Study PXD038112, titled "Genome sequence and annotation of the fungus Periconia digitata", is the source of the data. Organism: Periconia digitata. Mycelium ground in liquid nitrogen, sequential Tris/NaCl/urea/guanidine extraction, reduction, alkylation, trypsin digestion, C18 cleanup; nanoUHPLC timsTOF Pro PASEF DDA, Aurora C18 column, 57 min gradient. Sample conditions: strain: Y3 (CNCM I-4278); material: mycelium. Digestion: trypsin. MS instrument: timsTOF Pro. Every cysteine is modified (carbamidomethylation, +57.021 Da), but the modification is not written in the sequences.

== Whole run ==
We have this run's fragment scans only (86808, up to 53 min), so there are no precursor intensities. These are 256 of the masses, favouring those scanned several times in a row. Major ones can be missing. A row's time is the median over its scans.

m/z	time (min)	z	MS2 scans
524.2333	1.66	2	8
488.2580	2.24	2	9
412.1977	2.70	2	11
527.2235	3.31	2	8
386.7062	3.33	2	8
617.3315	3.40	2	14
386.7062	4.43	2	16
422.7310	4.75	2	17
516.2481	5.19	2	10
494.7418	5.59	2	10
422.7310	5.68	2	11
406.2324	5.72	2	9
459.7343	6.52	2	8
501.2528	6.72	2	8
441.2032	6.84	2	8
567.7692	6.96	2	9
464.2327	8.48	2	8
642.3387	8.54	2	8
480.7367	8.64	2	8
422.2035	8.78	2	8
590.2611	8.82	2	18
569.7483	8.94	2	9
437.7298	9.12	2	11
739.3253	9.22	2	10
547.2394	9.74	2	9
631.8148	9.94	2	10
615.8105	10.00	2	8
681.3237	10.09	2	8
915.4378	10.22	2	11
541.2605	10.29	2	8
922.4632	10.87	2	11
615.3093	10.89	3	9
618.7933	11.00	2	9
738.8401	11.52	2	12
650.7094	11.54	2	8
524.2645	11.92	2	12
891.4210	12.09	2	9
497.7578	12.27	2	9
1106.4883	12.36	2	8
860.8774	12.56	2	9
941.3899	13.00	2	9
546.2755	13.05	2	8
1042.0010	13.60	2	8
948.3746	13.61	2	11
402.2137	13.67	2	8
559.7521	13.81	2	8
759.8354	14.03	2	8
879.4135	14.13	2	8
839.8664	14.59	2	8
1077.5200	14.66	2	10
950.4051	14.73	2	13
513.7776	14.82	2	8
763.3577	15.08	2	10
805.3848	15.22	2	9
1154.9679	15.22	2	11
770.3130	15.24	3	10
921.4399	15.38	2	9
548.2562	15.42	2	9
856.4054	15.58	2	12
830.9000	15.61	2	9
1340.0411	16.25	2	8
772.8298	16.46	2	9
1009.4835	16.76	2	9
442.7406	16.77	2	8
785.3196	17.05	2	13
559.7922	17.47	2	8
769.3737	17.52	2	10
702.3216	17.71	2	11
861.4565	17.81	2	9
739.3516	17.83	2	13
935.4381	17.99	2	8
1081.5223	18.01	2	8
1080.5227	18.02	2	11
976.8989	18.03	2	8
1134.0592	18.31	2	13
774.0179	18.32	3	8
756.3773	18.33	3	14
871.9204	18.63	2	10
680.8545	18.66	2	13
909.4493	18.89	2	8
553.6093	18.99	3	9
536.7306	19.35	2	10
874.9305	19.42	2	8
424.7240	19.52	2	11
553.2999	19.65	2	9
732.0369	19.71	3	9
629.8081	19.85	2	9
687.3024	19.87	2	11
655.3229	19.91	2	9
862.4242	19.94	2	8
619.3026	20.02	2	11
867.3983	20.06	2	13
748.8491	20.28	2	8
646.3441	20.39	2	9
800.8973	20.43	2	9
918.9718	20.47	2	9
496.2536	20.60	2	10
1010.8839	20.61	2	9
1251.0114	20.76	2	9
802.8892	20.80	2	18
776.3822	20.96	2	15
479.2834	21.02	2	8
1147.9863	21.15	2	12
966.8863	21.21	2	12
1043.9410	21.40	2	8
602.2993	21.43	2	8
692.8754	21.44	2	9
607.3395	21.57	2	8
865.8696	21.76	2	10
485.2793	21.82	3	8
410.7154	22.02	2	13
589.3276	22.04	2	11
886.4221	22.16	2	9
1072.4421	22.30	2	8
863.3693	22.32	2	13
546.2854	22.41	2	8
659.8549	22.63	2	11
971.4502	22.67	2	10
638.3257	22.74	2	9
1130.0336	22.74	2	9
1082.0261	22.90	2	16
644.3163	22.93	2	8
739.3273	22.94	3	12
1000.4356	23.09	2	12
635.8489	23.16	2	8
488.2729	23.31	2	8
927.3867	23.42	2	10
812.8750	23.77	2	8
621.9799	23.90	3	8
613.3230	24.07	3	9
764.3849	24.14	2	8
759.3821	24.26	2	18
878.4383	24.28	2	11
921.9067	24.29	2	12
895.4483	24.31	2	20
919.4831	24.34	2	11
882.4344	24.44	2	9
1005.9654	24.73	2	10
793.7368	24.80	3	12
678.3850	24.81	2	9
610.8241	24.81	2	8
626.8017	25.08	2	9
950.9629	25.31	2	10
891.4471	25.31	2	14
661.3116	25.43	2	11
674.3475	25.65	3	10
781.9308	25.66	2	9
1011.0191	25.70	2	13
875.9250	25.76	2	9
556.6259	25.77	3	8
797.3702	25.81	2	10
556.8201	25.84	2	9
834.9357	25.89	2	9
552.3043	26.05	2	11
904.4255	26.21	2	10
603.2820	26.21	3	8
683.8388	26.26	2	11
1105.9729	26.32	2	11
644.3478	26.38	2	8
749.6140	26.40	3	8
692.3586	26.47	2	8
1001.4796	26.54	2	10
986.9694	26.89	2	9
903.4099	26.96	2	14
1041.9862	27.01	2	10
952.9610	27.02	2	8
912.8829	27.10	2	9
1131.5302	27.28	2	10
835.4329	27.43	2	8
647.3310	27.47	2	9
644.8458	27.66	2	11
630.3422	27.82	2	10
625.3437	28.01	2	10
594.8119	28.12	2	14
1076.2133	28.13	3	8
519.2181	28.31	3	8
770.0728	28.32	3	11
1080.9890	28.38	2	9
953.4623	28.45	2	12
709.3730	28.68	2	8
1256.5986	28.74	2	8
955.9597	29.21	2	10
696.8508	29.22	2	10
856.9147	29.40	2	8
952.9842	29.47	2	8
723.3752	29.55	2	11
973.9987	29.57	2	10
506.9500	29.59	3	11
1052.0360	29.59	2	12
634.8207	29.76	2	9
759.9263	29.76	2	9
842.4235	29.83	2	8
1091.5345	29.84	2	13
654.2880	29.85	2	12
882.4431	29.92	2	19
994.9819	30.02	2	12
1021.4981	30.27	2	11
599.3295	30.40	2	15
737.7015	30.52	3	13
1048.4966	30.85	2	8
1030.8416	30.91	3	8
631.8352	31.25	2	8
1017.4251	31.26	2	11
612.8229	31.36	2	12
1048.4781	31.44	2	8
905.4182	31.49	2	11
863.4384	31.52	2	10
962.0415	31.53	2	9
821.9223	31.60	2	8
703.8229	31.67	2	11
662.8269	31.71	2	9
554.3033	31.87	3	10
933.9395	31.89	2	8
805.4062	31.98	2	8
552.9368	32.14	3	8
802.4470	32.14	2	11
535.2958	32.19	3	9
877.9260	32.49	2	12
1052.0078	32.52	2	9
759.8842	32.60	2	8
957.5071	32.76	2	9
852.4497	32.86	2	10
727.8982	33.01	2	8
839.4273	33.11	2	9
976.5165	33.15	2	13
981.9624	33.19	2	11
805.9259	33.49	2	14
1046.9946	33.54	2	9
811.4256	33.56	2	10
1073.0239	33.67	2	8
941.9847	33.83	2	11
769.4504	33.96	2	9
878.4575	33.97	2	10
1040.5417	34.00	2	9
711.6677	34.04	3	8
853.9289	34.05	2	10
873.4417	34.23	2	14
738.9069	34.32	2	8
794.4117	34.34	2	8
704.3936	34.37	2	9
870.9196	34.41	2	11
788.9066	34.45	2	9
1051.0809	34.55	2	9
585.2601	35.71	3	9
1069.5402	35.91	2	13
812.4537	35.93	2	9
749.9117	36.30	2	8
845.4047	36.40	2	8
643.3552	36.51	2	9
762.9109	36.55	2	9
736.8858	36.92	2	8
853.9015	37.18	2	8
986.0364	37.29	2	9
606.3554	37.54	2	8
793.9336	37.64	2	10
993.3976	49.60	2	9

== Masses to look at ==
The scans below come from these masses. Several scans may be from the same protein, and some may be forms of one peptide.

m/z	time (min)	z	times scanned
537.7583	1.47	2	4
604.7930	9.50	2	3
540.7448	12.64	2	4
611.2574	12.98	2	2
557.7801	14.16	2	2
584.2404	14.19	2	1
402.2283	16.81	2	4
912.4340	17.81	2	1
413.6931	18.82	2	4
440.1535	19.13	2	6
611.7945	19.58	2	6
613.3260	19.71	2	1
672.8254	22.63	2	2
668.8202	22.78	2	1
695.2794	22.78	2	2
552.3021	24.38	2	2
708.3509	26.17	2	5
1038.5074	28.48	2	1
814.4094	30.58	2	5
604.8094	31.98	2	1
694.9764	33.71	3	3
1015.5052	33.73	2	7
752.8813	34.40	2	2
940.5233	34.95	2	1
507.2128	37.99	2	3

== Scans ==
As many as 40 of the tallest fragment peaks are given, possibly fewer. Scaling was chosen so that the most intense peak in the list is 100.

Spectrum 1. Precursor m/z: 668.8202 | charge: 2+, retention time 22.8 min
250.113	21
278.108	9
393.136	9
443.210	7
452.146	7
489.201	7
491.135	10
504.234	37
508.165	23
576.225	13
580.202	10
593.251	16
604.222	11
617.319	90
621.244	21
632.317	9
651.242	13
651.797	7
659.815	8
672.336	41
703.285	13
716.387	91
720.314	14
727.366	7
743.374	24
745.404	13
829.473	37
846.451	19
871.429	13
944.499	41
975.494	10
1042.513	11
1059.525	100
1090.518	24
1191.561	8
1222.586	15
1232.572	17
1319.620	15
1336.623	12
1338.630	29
Proposed peptides: {"NYDDLVINNEK": 0.99}
Fragment annotation:
* 250.11 = a2
* 278.11 = b2
* 393.14 = b3
* 443.21 = DDLV internal
* 491.14 = b4-NH3
* 504.23 = y4
* 508.17 = b4
* 593.25 = a5
* 604.22 = b5-NH3
* 617.32 = y5
* 621.24 = b5
* 659.82 = precursor-H2O++
* 703.29 = b6-NH3
* 716.39 = y6
* 720.31 = b6
* 829.47 = y7
* 944.50 = y8
* 1042.51 = y9-NH3
* 1059.53 = y9
* 1222.59 = y10
* 1336.62 = precursor

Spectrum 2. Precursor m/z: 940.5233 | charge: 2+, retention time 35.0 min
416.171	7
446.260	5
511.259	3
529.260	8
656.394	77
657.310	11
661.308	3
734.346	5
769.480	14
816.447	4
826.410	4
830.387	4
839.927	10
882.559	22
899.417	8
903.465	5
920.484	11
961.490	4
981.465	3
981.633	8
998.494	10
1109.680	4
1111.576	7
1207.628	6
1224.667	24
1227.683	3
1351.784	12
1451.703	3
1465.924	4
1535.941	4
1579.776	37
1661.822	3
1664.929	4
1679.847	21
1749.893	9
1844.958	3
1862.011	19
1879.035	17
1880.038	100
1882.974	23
Proposed peptides: {"TNEALQNQVLIPIAEVK": 0.99}
Fragment annotation:
* 416.17 = b4
* 446.26 = y4
* 511.26 = b5-H2O
* 529.26 = b5
* 656.39 = y6
* 657.31 = b6
* 769.48 = y7
* 882.56 = y8
* 899.42 = b8
* 981.47 = b9-NH3
* 981.63 = y9
* 998.49 = b9
* 1109.68 = y10
* 1111.58 = b10
* 1207.63 = b11-NH3
* 1224.67 = b11
* 1351.78 = y12
* 1535.94 = y14
* 1664.93 = y15
* 1880.04 = precursor

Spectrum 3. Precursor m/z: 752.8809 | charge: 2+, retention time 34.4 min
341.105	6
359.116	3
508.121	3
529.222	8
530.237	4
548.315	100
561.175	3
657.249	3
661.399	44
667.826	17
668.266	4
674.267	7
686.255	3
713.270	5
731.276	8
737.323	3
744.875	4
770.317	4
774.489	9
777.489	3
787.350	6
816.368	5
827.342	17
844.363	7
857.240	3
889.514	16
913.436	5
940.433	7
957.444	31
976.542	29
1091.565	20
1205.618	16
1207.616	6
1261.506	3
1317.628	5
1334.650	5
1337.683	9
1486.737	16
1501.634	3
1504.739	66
Proposed peptides: {"GIENDSDILPYLR": 0.99}
Fragment annotation:
* 341.11 = END-H2O internal
* 359.12 = END internal
* 529.22 = b5
* 548.32 = y4
* 661.40 = y5
* 667.83 = y11++
* 713.27 = b7-H2O
* 731.28 = b7
* 774.49 = y6
* 816.37 = a8
* 827.34 = b8-NH3
* 844.36 = b8
* 889.51 = y7
* 957.44 = b9
* 976.54 = y8
* 1091.57 = y9
* 1205.62 = y10
* 1317.63 = y11-NH3
* 1334.65 = y11

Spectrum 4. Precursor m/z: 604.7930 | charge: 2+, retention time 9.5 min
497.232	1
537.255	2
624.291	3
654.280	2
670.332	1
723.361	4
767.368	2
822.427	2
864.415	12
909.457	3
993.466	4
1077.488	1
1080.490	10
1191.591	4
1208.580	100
Proposed peptides: {"KSEPIDYSGGR": 0.99}
Fragment annotation:
* 497.23 = y9++
* 654.28 = y6
* 670.33 = b6
* 767.37 = y7
* 864.42 = y8
* 993.47 = y9
* 1080.49 = y10
* 1208.58 = precursor
Probably mixed in: TAESVVSSSSTR, 2+, precursor 605.79. Ions: y6 624.29, y7 723.36, y8 822.43, y9 909.46

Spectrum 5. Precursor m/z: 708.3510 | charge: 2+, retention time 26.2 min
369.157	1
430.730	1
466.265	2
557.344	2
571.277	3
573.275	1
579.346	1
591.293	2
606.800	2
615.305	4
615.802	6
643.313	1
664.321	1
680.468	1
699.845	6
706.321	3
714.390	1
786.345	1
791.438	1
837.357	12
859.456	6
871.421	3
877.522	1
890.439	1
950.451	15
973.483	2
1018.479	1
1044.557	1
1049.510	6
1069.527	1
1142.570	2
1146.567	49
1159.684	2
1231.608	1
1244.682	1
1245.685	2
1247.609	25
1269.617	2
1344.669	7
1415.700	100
Proposed peptides: {"APTPVLMDSVEEK": 0.99}
Fragment annotation:
* 466.27 = b5
* 573.28 = y5-H2O
* 579.35 = b6
* 591.29 = y5
* 615.31 = y11-H2O++
* 615.80 = y11-NH3++
* 664.32 = y12-NH3++
* 699.85 = precursor-NH3++
* 706.32 = y6
* 837.36 = y7
* 950.45 = y8
* 1049.51 = y9
* 1146.57 = y10
* 1247.61 = y11
* 1269.62 = b12
* 1344.67 = y12
* 1415.70 = precursor

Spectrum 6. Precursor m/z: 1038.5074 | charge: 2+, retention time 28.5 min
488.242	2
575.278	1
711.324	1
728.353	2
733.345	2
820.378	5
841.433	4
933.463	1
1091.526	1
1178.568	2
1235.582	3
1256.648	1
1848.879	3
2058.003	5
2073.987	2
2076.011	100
Proposed peptides: {"NLQSGDLLGSGTISGTSPSER": 0.99}
Fragment annotation:
* 488.24 = y4
* 575.28 = y5
* 711.32 = b7-NH3
* 728.35 = b7
* 733.35 = y7
* 820.38 = y8
* 841.43 = b8
* 933.46 = y9
* 1091.53 = y11
* 1178.57 = y12
* 1235.58 = y13
* 1256.65 = b13
* 1848.88 = y19
* 2076.01 = precursor

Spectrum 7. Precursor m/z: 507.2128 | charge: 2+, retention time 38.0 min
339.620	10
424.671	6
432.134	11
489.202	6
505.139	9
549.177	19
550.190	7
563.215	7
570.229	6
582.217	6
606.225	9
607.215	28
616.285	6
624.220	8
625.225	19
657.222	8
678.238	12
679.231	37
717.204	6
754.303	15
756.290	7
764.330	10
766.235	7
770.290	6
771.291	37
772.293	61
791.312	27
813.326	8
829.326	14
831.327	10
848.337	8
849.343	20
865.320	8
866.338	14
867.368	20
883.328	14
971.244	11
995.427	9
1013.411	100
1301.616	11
Proposed peptides: {"IEPAVDLGF plus an iron(III) ion in place of three protons (+52.911 Da), site not determined": 0.40}
Fragment annotation:
* 678.24 = b6
* 771.29 = y7
* 791.31 = b7
* 848.34 = b8
* 1013.41 = precursor

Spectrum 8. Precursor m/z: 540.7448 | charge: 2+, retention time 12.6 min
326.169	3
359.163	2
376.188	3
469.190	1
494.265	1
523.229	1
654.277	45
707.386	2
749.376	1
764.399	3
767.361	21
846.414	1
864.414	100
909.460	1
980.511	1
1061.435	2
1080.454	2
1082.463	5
Relative to scan 4, this peptide measures about 128.10 Da lighter. Recurring here: that scan's y6, y7 and y8.
Proposed peptides: {"SEPIDYSGGR": 0.90}
Fragment annotation:
* 326.17 = PID internal
* 359.16 = y4-NH3
* 376.19 = y4
* 654.28 = y6
* 767.36 = y7
* 846.41 = y8-H2O
* 864.41 = y8

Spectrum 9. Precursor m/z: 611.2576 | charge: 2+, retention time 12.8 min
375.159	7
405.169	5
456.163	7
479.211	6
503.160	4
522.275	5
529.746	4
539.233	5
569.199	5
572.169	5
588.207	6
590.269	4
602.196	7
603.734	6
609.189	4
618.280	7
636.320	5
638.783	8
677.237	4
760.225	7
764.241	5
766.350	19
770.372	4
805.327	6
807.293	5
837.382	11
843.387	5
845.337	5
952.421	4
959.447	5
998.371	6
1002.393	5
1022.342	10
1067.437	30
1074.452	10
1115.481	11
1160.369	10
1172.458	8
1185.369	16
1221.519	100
Proposed peptides: {"GPDDAMNPNYK": 0.90}
Fragment annotation:
* 569.20 = b6-H2O
* 618.28 = y5-NH3
* 766.35 = y6
* 837.38 = y7
* 952.42 = y8
* 1067.44 = y9
* 1221.52 = precursor

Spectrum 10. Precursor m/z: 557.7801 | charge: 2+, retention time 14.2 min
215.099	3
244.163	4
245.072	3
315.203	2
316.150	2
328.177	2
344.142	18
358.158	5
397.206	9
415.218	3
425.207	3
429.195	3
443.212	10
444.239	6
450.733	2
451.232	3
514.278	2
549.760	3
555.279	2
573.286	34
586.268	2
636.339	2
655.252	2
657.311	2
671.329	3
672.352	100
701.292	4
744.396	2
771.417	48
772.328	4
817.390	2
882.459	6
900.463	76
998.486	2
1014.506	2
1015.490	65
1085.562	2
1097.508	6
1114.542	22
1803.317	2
Proposed peptides: {"VDEVVEEAPK": 0.99}
Fragment annotation:
* 215.10 = b2
* 244.16 = y2
* 315.20 = y3
* 316.15 = a3
* 344.14 = b3
* 358.16 = VEE internal
* 415.22 = a4
* 425.21 = b4-H2O
* 429.20 = VEEA internal
* 443.21 = b4
* 444.24 = y4
* 450.73 = y8++
* 555.28 = y5-H2O
* 573.29 = y5
* 671.33 = b6
* 672.35 = y6
* 771.42 = y7
* 882.46 = y8-H2O
* 900.46 = y8
* 1015.49 = y9

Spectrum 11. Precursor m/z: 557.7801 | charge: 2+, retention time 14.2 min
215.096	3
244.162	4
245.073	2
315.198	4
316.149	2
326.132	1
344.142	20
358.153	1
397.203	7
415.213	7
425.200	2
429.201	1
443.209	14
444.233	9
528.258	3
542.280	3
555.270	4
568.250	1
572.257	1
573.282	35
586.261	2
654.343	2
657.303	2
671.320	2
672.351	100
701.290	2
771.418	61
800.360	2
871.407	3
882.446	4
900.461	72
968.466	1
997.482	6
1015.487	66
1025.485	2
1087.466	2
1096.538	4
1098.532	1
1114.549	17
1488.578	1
The same precursor as scan 10 and at about the same time. The peaks in common include that scan's b6, y2, y3, y5, y6, y7, y8 and y9.
Proposed peptides: {"VDEVVEEAPK": 0.99}
Fragment annotation:
* 244.16 = y2
* 245.07 = DE internal
* 315.20 = y3
* 316.15 = a3
* 326.13 = b3-H2O
* 344.14 = b3
* 415.21 = a4
* 425.20 = b4-H2O
* 443.21 = b4
* 542.28 = b5
* 555.27 = y5-H2O
* 573.28 = y5
* 654.34 = y6-H2O
* 671.32 = b6
* 672.35 = y6
* 771.42 = y7
* 800.36 = b7
* 871.41 = b8
* 882.45 = y8-H2O
* 900.46 = y8
* 997.48 = y9-H2O
* 1015.49 = y9
* 1114.55 = precursor

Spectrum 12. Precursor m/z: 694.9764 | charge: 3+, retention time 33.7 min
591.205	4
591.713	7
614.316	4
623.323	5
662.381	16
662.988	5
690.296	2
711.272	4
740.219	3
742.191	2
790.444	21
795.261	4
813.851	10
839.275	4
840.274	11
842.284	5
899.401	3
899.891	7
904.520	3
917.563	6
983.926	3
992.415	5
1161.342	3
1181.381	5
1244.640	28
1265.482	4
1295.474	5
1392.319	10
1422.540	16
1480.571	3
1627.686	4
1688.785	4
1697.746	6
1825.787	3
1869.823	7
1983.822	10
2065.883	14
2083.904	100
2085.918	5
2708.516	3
Proposed peptides: {"VDATANDVPDEIQGFPTIK and an iron(III) ion in place of three protons (+52.911 Da), position not fixed by the fragments": 0.40}
Fragment annotation:
* 614.32 = y11-NH3++
* 662.38 = y6
* 740.22 = b7
* 790.44 = y7
* 839.28 = b8
* 899.40 = y16++
* 983.93 = y18-NH3++
* 992.42 = y18++
* 1244.64 = y11
* 1983.82 = y18

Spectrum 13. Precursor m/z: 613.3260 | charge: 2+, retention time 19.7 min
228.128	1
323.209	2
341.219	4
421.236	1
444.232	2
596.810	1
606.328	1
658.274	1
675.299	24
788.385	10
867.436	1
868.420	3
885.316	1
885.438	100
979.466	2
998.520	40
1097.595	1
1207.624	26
Proposed peptides: {"QVLPIANGEER": 0.99}
Fragment annotation:
* 323.21 = b3-H2O
* 341.22 = b3
* 421.24 = b4-NH3
* 658.27 = y6-NH3
* 675.30 = y6
* 788.39 = y7
* 867.44 = y8-H2O
* 868.42 = y8-NH3
* 885.44 = y8
* 998.52 = y9
* 1097.60 = y10

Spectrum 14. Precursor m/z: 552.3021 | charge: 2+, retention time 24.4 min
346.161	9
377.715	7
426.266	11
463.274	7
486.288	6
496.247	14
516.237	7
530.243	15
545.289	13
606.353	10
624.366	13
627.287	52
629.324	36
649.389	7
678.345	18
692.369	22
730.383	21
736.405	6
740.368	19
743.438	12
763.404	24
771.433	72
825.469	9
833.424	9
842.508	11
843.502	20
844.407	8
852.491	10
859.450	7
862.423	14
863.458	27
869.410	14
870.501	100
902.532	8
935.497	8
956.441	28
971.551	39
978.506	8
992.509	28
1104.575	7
Proposed peptides: not identified

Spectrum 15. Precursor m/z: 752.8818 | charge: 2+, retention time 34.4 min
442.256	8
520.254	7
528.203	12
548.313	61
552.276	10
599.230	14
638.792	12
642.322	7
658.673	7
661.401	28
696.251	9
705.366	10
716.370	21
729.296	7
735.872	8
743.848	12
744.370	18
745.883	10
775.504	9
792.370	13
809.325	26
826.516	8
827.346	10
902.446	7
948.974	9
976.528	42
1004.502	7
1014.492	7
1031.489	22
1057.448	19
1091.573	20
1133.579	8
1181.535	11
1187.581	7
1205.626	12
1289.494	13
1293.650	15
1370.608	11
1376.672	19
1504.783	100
The same precursor as scan 3 and at about the same time. The peaks in common include that scan's y4, y5, y8, y9 and y10.
Proposed peptides: {"GIENDSDILPYLR": 0.90}
Fragment annotation:
* 548.31 = y4
* 599.23 = b6-NH3
* 661.40 = y5
* 744.37 = precursor-NH3++
* 827.35 = b8-NH3
* 976.53 = y8
* 1091.57 = y9
* 1205.63 = y10

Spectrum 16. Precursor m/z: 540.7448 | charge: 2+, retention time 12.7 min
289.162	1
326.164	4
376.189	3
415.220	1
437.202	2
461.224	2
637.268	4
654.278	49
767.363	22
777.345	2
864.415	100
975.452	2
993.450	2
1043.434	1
The same precursor as scan 8 and at about the same time. The peaks in common include scan 8's y4, y6, y7 and y8.
Proposed peptides: {"SEPIDYSGGR": 0.99}
Fragment annotation:
* 289.16 = y3
* 376.19 = y4
* 654.28 = y6
* 767.36 = y7
* 864.42 = y8
* 975.45 = y9-H2O
* 993.45 = y9

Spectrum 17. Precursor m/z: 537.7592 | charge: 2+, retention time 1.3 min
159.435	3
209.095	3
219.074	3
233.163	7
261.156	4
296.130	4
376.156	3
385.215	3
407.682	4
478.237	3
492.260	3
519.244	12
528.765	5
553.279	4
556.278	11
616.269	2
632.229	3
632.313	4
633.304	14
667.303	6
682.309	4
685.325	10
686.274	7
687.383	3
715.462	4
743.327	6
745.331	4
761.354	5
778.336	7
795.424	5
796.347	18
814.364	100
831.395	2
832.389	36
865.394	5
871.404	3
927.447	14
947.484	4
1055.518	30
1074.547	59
Proposed peptides: {"FIEENGTHK": 0.99}
Fragment annotation:
* 233.16 = a2
* 261.16 = b2
* 385.22 = y3
* 407.68 = y7++
* 519.24 = b4
* 528.77 = precursor-H2O++
* 556.28 = y5
* 616.27 = b5-NH3
* 667.30 = y6-H2O
* 685.33 = y6
* 796.35 = y7-H2O
* 814.36 = y7
* 927.45 = y8

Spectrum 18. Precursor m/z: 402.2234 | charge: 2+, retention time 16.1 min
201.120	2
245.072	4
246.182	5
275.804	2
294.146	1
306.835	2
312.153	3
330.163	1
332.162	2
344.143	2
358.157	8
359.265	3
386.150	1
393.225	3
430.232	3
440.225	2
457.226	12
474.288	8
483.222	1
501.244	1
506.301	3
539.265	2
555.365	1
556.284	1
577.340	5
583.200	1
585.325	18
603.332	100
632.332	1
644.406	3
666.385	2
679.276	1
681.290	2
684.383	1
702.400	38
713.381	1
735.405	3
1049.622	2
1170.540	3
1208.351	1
Proposed peptides: {"TVEDLVK": 0.99}
Fragment annotation:
* 201.12 = b2
* 246.18 = y2
* 312.15 = b3-H2O
* 330.16 = b3
* 344.14 = VED internal
* 358.16 = EDL internal
* 359.27 = y3
* 393.23 = precursor-H2O++
* 457.23 = VEDL internal
* 474.29 = y4
* 585.33 = y5-H2O
* 603.33 = y5
* 684.38 = y6-H2O
* 702.40 = y6

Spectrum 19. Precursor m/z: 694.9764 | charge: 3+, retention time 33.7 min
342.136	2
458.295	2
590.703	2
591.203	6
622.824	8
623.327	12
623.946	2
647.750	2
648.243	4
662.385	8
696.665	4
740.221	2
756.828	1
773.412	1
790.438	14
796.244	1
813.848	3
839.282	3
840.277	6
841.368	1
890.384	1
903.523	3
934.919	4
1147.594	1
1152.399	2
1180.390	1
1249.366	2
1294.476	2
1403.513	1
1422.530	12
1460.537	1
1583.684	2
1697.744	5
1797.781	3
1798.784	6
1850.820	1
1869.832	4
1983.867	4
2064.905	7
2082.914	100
Proposed peptides: {"VDATANDVPDEIQGFPTIK and an iron(III) ion in place of three protons (+52.911 Da), position not fixed by the fragments": 0.90}
Fragment annotation:
* 458.30 = y4
* 622.82 = y11++
* 662.39 = y6
* 773.41 = y7-NH3
* 790.44 = y7
* 839.28 = b8
* 890.38 = y16-H2O++
* 903.52 = y8
* 934.92 = y17++
* 1147.59 = y10
* 1152.40 = a11
* 1180.39 = b11
* 1403.51 = b13-H2O
* 1460.54 = b14-H2O
* 1797.78 = y16
* 1798.78 = y16 M+1
* 1850.82 = y17-H2O
* 1983.87 = y18
* 2082.91 = precursor

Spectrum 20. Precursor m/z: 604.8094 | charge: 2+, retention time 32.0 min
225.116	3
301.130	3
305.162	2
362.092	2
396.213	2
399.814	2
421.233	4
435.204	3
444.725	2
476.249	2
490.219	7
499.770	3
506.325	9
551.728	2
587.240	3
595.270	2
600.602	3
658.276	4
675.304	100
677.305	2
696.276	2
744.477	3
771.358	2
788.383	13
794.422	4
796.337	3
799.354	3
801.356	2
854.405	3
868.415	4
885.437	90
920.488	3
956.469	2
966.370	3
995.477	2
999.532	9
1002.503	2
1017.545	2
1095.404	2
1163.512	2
Against scan 13, the neutral mass is about 17.03 Da lighter. Recurring here: scan 13's y6, y7 and y8.
Proposed peptides: {"[Gln->pyro-Glu]-QVLPIANGEER": 0.99}
Fragment annotation:
* 490.22 = y4
* 499.77 = y9++
* 587.24 = y5-NH3
* 658.28 = y6-NH3
* 675.30 = y6
* 771.36 = y7-NH3
* 788.38 = y7
* 868.42 = y8-NH3
* 885.44 = y8

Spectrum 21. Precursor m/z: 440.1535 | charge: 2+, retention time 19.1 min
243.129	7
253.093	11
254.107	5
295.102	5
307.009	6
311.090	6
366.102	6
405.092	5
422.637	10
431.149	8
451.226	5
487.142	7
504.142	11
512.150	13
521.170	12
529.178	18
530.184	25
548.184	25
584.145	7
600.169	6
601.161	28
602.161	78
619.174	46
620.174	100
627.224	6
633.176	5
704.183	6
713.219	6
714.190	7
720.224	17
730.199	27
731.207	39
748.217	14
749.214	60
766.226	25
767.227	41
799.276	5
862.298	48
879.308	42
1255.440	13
Proposed peptides: {"DHVVDEL with an iron(III) ion in place of three protons (+52.911 Da) (unlocalised)": 0.90}
Fragment annotation:
* 253.09 = b2
* 431.15 = precursor-H2O++
* 451.23 = b4
* 601.16 = b5-H2O
* 619.17 = b5
* 627.22 = y5
* 720.22 = a6
* 730.20 = b6-H2O
* 748.22 = b6
* 879.31 = precursor

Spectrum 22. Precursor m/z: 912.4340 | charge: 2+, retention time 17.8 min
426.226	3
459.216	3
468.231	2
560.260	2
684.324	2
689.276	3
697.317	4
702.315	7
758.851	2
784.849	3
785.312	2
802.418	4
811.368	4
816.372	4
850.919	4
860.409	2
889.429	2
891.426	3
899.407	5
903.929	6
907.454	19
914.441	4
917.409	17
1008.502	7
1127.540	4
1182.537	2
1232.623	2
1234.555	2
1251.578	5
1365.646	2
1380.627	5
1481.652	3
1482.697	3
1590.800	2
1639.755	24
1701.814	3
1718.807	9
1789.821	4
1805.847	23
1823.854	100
Proposed peptides: {"AIASTEENTPIHTPQQS": 0.99}
Fragment annotation:
* 426.23 = b5-H2O
* 459.22 = y4
* 560.26 = y5
* 684.32 = b7-H2O
* 697.32 = y6
* 702.32 = b7
* 784.85 = y14++
* 811.37 = y15-H2O++
* 816.37 = b8
* 850.92 = b16-H2O++
* 889.43 = y8-H2O
* 899.41 = b9-H2O
* 903.93 = precursor-NH3++
* 907.45 = y8
* 917.41 = b9
* 1008.50 = y9
* 1127.54 = b11
* 1234.56 = y11-NH3
* 1251.58 = y11
* 1365.65 = b13
* 1380.63 = y12
* 1481.65 = y13
* 1639.76 = y15
* 1701.81 = b16-NH3
* 1718.81 = b16
* 1823.85 = precursor

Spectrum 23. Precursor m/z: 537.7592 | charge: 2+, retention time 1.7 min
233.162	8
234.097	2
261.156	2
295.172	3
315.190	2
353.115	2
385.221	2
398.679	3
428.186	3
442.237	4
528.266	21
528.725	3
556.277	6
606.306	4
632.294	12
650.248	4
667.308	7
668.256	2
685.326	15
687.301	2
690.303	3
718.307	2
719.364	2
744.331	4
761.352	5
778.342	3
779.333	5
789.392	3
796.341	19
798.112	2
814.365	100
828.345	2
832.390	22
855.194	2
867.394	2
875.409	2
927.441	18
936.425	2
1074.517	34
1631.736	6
Same precursor as scan 17 and at about the same time. Recurring here: scan 17's b2, y3, y5, y6, y7 and y8.
Proposed peptides: {"FIEENGTHK": 0.99}
Fragment annotation:
* 233.16 = a2
* 261.16 = b2
* 385.22 = y3
* 398.68 = y7-H2O++
* 442.24 = y4
* 556.28 = y5
* 667.31 = y6-H2O
* 685.33 = y6
* 690.30 = b6
* 796.34 = y7-H2O
* 814.37 = y7
* 927.44 = y8
* 1074.52 = precursor

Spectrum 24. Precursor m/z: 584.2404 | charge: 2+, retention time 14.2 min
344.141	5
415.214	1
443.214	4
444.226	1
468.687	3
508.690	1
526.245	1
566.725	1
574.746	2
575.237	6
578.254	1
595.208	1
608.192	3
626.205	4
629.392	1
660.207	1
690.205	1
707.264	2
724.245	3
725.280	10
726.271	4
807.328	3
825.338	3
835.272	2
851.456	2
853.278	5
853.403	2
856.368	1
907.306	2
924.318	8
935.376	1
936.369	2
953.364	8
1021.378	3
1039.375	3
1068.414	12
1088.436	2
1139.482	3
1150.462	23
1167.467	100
Against scan 10, the neutral mass is about 52.92 Da heavier. Shared peaks include scan 10's b3 and b4. Moved by the same mass: that scan's b6 to 724.25, y5 to 626.21, y6 to 725.28, y8 to 953.36, y9 to 1068.41.
Proposed peptides: {"VDEVVEEAPK, carrying an iron(III) ion in place of three protons (+52.911 Da) at an undetermined site": 0.90}
Fragment annotation:
* 344.14 = b3
* 443.21 = b4
* 468.69 = y8-NH3++
* 575.24 = precursor-H2O++
* 608.19 = y5-H2O
* 626.21 = y5
* 707.26 = y6-H2O
* 724.25 = b6
* 725.28 = y6
* 807.33 = y7-NH3
* 835.27 = b7-H2O
* 853.28 = b7
* 924.32 = b8
* 935.38 = y8-H2O
* 936.37 = y8-NH3
* 953.36 = y8
* 1021.38 = b9
* 1068.41 = y9

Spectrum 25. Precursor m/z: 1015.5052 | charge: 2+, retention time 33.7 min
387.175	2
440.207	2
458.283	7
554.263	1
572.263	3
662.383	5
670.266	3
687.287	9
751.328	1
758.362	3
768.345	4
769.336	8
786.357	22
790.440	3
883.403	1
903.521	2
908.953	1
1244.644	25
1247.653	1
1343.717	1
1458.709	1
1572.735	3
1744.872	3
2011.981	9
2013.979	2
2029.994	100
Against scan 19, the neutral mass is about 52.91 Da lighter. The peaks in common include that scan's y6, y7 and y8. Moved by the same mass: scan 19's b8 to 786.36, y16 to 1744.87.
Proposed peptides: {"VDATANDVPDEIQGFPTIK": 0.99}
Fragment annotation:
* 440.21 = b5-H2O
* 572.26 = b6
* 662.38 = y6
* 670.27 = b7-NH3
* 687.29 = b7
* 758.36 = a8
* 768.35 = b8-H2O
* 769.34 = b8-NH3
* 786.36 = b8
* 790.44 = y7
* 883.40 = b9
* 903.52 = y8
* 1244.64 = y11
* 1343.72 = y12
* 1744.87 = y16
* 2029.99 = precursor

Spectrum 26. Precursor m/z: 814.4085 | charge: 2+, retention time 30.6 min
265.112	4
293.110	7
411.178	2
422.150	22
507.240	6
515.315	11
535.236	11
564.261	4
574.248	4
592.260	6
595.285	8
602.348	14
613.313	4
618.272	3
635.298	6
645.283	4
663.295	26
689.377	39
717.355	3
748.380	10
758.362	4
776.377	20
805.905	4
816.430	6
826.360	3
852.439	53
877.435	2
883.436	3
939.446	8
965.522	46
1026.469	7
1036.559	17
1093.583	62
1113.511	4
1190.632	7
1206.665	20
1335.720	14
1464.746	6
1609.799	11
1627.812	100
Proposed peptides: {"YEELGALYSSPALSK": 0.99}
Fragment annotation:
* 293.11 = b2
* 422.15 = b3
* 507.24 = a4
* 515.32 = y5
* 535.24 = b4
* 564.26 = a5
* 574.25 = b5-H2O
* 592.26 = b5
* 602.35 = y6
* 635.30 = a6
* 645.28 = b6-H2O
* 663.30 = b6
* 689.38 = y7
* 748.38 = a7
* 758.36 = b7-H2O
* 776.38 = b7
* 852.44 = y8
* 939.45 = b8
* 965.52 = y9
* 1026.47 = b9
* 1036.56 = y10
* 1093.58 = y11
* 1113.51 = b10
* 1206.67 = y12
* 1464.75 = y14
* 1627.81 = precursor

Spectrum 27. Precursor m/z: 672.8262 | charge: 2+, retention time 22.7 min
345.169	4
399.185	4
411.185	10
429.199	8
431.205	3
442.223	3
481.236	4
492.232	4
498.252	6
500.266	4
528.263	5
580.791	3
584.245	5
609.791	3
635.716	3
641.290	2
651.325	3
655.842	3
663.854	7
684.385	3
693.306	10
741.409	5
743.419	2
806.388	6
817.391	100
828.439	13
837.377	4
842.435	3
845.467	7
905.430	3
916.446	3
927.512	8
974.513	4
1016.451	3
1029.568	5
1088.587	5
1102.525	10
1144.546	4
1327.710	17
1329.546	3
Proposed peptides: {"ELDAVPEVEESK": 0.90}
Fragment annotation:
* 411.19 = b4-H2O
* 429.20 = b4
* 492.23 = y4
* 528.26 = b5
* 817.39 = y7
* 916.45 = y8
* 1102.53 = y10

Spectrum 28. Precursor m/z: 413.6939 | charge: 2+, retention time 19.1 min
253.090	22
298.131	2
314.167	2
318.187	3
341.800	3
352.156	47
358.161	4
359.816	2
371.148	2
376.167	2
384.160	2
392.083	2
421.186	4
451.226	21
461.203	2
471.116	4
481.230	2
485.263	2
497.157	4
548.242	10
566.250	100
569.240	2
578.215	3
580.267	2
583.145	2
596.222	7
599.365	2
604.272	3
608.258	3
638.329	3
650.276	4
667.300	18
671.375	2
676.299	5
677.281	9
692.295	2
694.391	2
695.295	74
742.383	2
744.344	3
Against scan 21, this peptide measures about 52.92 Da lighter. Recurring here: scan 21's b2 and b4. Shifted by that mass: that scan's b5 to 566.25, b6 to 695.30.
Proposed peptides: {"DHVVDEL": 0.99}
Fragment annotation:
* 253.09 = b2
* 314.17 = VVD internal
* 352.16 = b3
* 358.16 = y3-H2O
* 376.17 = y3
* 451.23 = b4
* 548.24 = b5-H2O
* 566.25 = b5
* 667.30 = a6
* 677.28 = b6-H2O
* 695.30 = b6

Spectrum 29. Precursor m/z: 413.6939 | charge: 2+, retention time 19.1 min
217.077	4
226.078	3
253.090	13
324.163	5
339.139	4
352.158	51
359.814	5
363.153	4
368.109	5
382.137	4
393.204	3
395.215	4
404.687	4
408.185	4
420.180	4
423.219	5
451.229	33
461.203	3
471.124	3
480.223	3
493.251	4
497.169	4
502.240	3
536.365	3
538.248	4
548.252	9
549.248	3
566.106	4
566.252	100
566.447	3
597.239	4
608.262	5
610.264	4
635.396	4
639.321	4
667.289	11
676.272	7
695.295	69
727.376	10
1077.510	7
Same precursor as scan 28 and at about the same time. Recurring here: that scan's b2, b3, b4, b5 and b6.
Proposed peptides: {"DHVVDEL": 0.98}
Fragment annotation:
* 253.09 = b2
* 324.16 = a3
* 352.16 = b3
* 404.69 = precursor-H2O++
* 451.23 = b4
* 566.25 = b5
* 695.30 = b6

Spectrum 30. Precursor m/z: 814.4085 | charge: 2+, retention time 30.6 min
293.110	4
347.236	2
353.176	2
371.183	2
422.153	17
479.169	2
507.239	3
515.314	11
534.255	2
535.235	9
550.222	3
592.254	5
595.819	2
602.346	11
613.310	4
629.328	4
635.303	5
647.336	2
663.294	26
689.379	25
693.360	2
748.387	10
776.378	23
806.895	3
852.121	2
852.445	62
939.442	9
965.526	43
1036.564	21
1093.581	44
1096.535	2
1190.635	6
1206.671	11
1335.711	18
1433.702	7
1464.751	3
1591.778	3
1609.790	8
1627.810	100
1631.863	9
Same precursor as scan 26 and at about the same time. The peaks in common include scan 26's y6, y7, y8, y9, y10, y11, y12 and y14.
Proposed peptides: {"YEELGALYSSPALSK": 0.99}
Fragment annotation:
* 293.11 = b2
* 422.15 = b3
* 507.24 = a4
* 515.31 = y5
* 535.24 = b4
* 592.25 = b5
* 602.35 = y6
* 635.30 = a6
* 663.29 = b6
* 689.38 = y7
* 748.39 = a7
* 776.38 = b7
* 852.45 = y8
* 939.44 = b8
* 965.53 = y9
* 1036.56 = y10
* 1093.58 = y11
* 1206.67 = y12
* 1335.71 = y13
* 1464.75 = y14
* 1627.81 = precursor

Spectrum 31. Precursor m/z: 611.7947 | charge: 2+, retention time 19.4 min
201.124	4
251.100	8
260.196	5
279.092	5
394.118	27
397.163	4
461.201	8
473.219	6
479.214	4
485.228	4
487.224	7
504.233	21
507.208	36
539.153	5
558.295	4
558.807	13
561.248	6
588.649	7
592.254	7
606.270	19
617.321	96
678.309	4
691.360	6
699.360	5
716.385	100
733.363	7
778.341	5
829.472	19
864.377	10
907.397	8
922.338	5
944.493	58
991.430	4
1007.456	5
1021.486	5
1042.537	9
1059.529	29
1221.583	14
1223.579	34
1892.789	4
Against scan 1, this peptide measures about 114.05 Da lighter. Shared peaks include that scan's y4, y5, y6, y7, y8 and y9. Shifted by that mass: scan 1's b3 to 279.09 (b2 here), b4 to 394.12 (b3 here), b6 to 606.27 (b5 here).
Proposed peptides: {"YDDLVINNEK": 0.99}
Fragment annotation:
* 251.10 = a2
* 279.09 = b2
* 394.12 = b3
* 487.22 = y4-NH3
* 504.23 = y4
* 507.21 = b4
* 606.27 = b5
* 617.32 = y5
* 699.36 = y6-NH3
* 716.39 = y6
* 829.47 = y7
* 944.49 = y8
* 1059.53 = y9

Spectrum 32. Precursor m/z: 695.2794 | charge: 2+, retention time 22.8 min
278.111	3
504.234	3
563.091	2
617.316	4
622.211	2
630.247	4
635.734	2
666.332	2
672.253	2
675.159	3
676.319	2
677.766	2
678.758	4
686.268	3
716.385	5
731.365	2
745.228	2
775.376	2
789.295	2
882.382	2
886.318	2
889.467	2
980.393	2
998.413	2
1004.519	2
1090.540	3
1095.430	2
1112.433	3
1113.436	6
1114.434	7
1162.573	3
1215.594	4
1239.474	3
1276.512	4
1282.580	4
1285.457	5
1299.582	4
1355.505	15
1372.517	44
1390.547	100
Proposed peptides: {"NYDDLVINNEK and an iron(III) ion in place of three protons (+52.911 Da), position not fixed by the fragments": 0.40}
Fragment annotation:
* 278.11 = b2
* 504.23 = y4
* 617.32 = y5
* 686.27 = precursor-H2O++
* 716.39 = y6
* 886.32 = b7
* 1112.43 = y9

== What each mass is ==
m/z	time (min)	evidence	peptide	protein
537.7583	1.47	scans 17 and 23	FIEENGTHK	Protein disulfide-isomerase (A0A9W4UND8)
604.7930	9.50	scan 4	KSEPIDYSGGR	Protein disulfide-isomerase (A0A9W4UND8)
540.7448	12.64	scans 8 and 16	SEPIDYSGGR	Protein disulfide-isomerase (A0A9W4UND8)
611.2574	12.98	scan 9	GPDDAMNPNYK	Fumarylacetoacetase (A0A9W4XPR8)
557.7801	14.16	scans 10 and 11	VDEVVEEAPK	Protein disulfide-isomerase (A0A9W4UND8)
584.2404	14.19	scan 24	VDEVVEEAPK and an iron(III) ion in place of three protons (+52.911 Da), position not fixed by the fragments	Protein disulfide-isomerase (A0A9W4UND8)
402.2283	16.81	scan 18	TVEDLVK	Protein disulfide-isomerase (A0A9W4UND8)
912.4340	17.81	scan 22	AIASTEENTPIHTPQQS	CAF1B/HIR1 beta-propeller domain-containing protein (A0A9W4UMG0)
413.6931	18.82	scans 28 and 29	DHVVDEL	Protein disulfide-isomerase (A0A9W4UND8)
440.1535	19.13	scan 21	DHVVDEL and an iron(III) ion in place of three protons (+52.911 Da), position not fixed by the fragments	Protein disulfide-isomerase (A0A9W4UND8)
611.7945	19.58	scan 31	YDDLVINNEK	Protein disulfide-isomerase (A0A9W4UND8)
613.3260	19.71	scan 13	QVLPIANGEER	Fumarylacetoacetase (A0A9W4XPR8)
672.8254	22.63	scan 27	ELDAVPEVEESK	CAF1B/HIR1 beta-propeller domain-containing protein (A0A9W4UMG0)
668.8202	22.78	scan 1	NYDDLVINNEK	Protein disulfide-isomerase (A0A9W4UND8)
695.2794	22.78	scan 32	NYDDLVINNEK plus an iron(III) ion in place of three protons (+52.911 Da), site not determined (only a guess)	Protein disulfide-isomerase (A0A9W4UND8), if the peptide is right
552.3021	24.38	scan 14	unlabelled	-
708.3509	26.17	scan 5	APTPVLMDSVEEK	CAF1B/HIR1 beta-propeller domain-containing protein (A0A9W4UMG0)
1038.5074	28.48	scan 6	NLQSGDLLGSGTISGTSPSER	Fumarylacetoacetase (A0A9W4XPR8)
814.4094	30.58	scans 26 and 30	YEELGALYSSPALSK	Protein disulfide-isomerase (A0A9W4UND8)
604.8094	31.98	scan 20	[Gln->pyro-Glu]-QVLPIANGEER	Fumarylacetoacetase (A0A9W4XPR8)
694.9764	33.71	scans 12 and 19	VDATANDVPDEIQGFPTIK + an iron(III) ion in place of three protons (+52.911 Da) (site open)	Protein disulfide-isomerase (A0A9W4UND8)
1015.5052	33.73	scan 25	VDATANDVPDEIQGFPTIK	Protein disulfide-isomerase (A0A9W4UND8)
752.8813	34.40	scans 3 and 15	GIENDSDILPYLR	Fumarylacetoacetase (A0A9W4XPR8)
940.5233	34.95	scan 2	TNEALQNQVLIPIAEVK	Fumarylacetoacetase (A0A9W4XPR8)
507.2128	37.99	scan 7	IEPAVDLGF with an iron(III) ion in place of three protons (+52.911 Da) (unlocalised) (only a guess)	Fumarylacetoacetase (A0A9W4XPR8), if the peptide is right

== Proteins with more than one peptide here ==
- Scans 1, 4, 8, 10, 11, 16, 17, 18, 19, 21, 23, 24, 25, 26, 28, 29, 30 and 31: 10 peptides of Protein disulfide-isomerase (PDIGIT_LOCUS11602, A0A9W4UND8). These scans cover residues 361-371, 392-406, 413-431, 438-464, 473-482 and 529-535 of its 535 residues. Scans 12 and 32 may belong here too.
- Scans 2, 3, 6, 9, 13, 15 and 20: 5 peptides of Fumarylacetoacetase (PDIGIT_LOCUS1155, A0A9W4XPR8). These scans cover residues 108-124, 153-163, 289-301, 352-372 and 384-394 of its 434 residues. Scan 7 may belong here too.
- Scans 5, 22 and 27: 3 peptides of CAF1B/HIR1 beta-propeller domain-containing protein (PDIGIT_LOCUS10034, A0A9W4UMG0). These scans cover residues 731-742 and 750-779 of its 779 residues.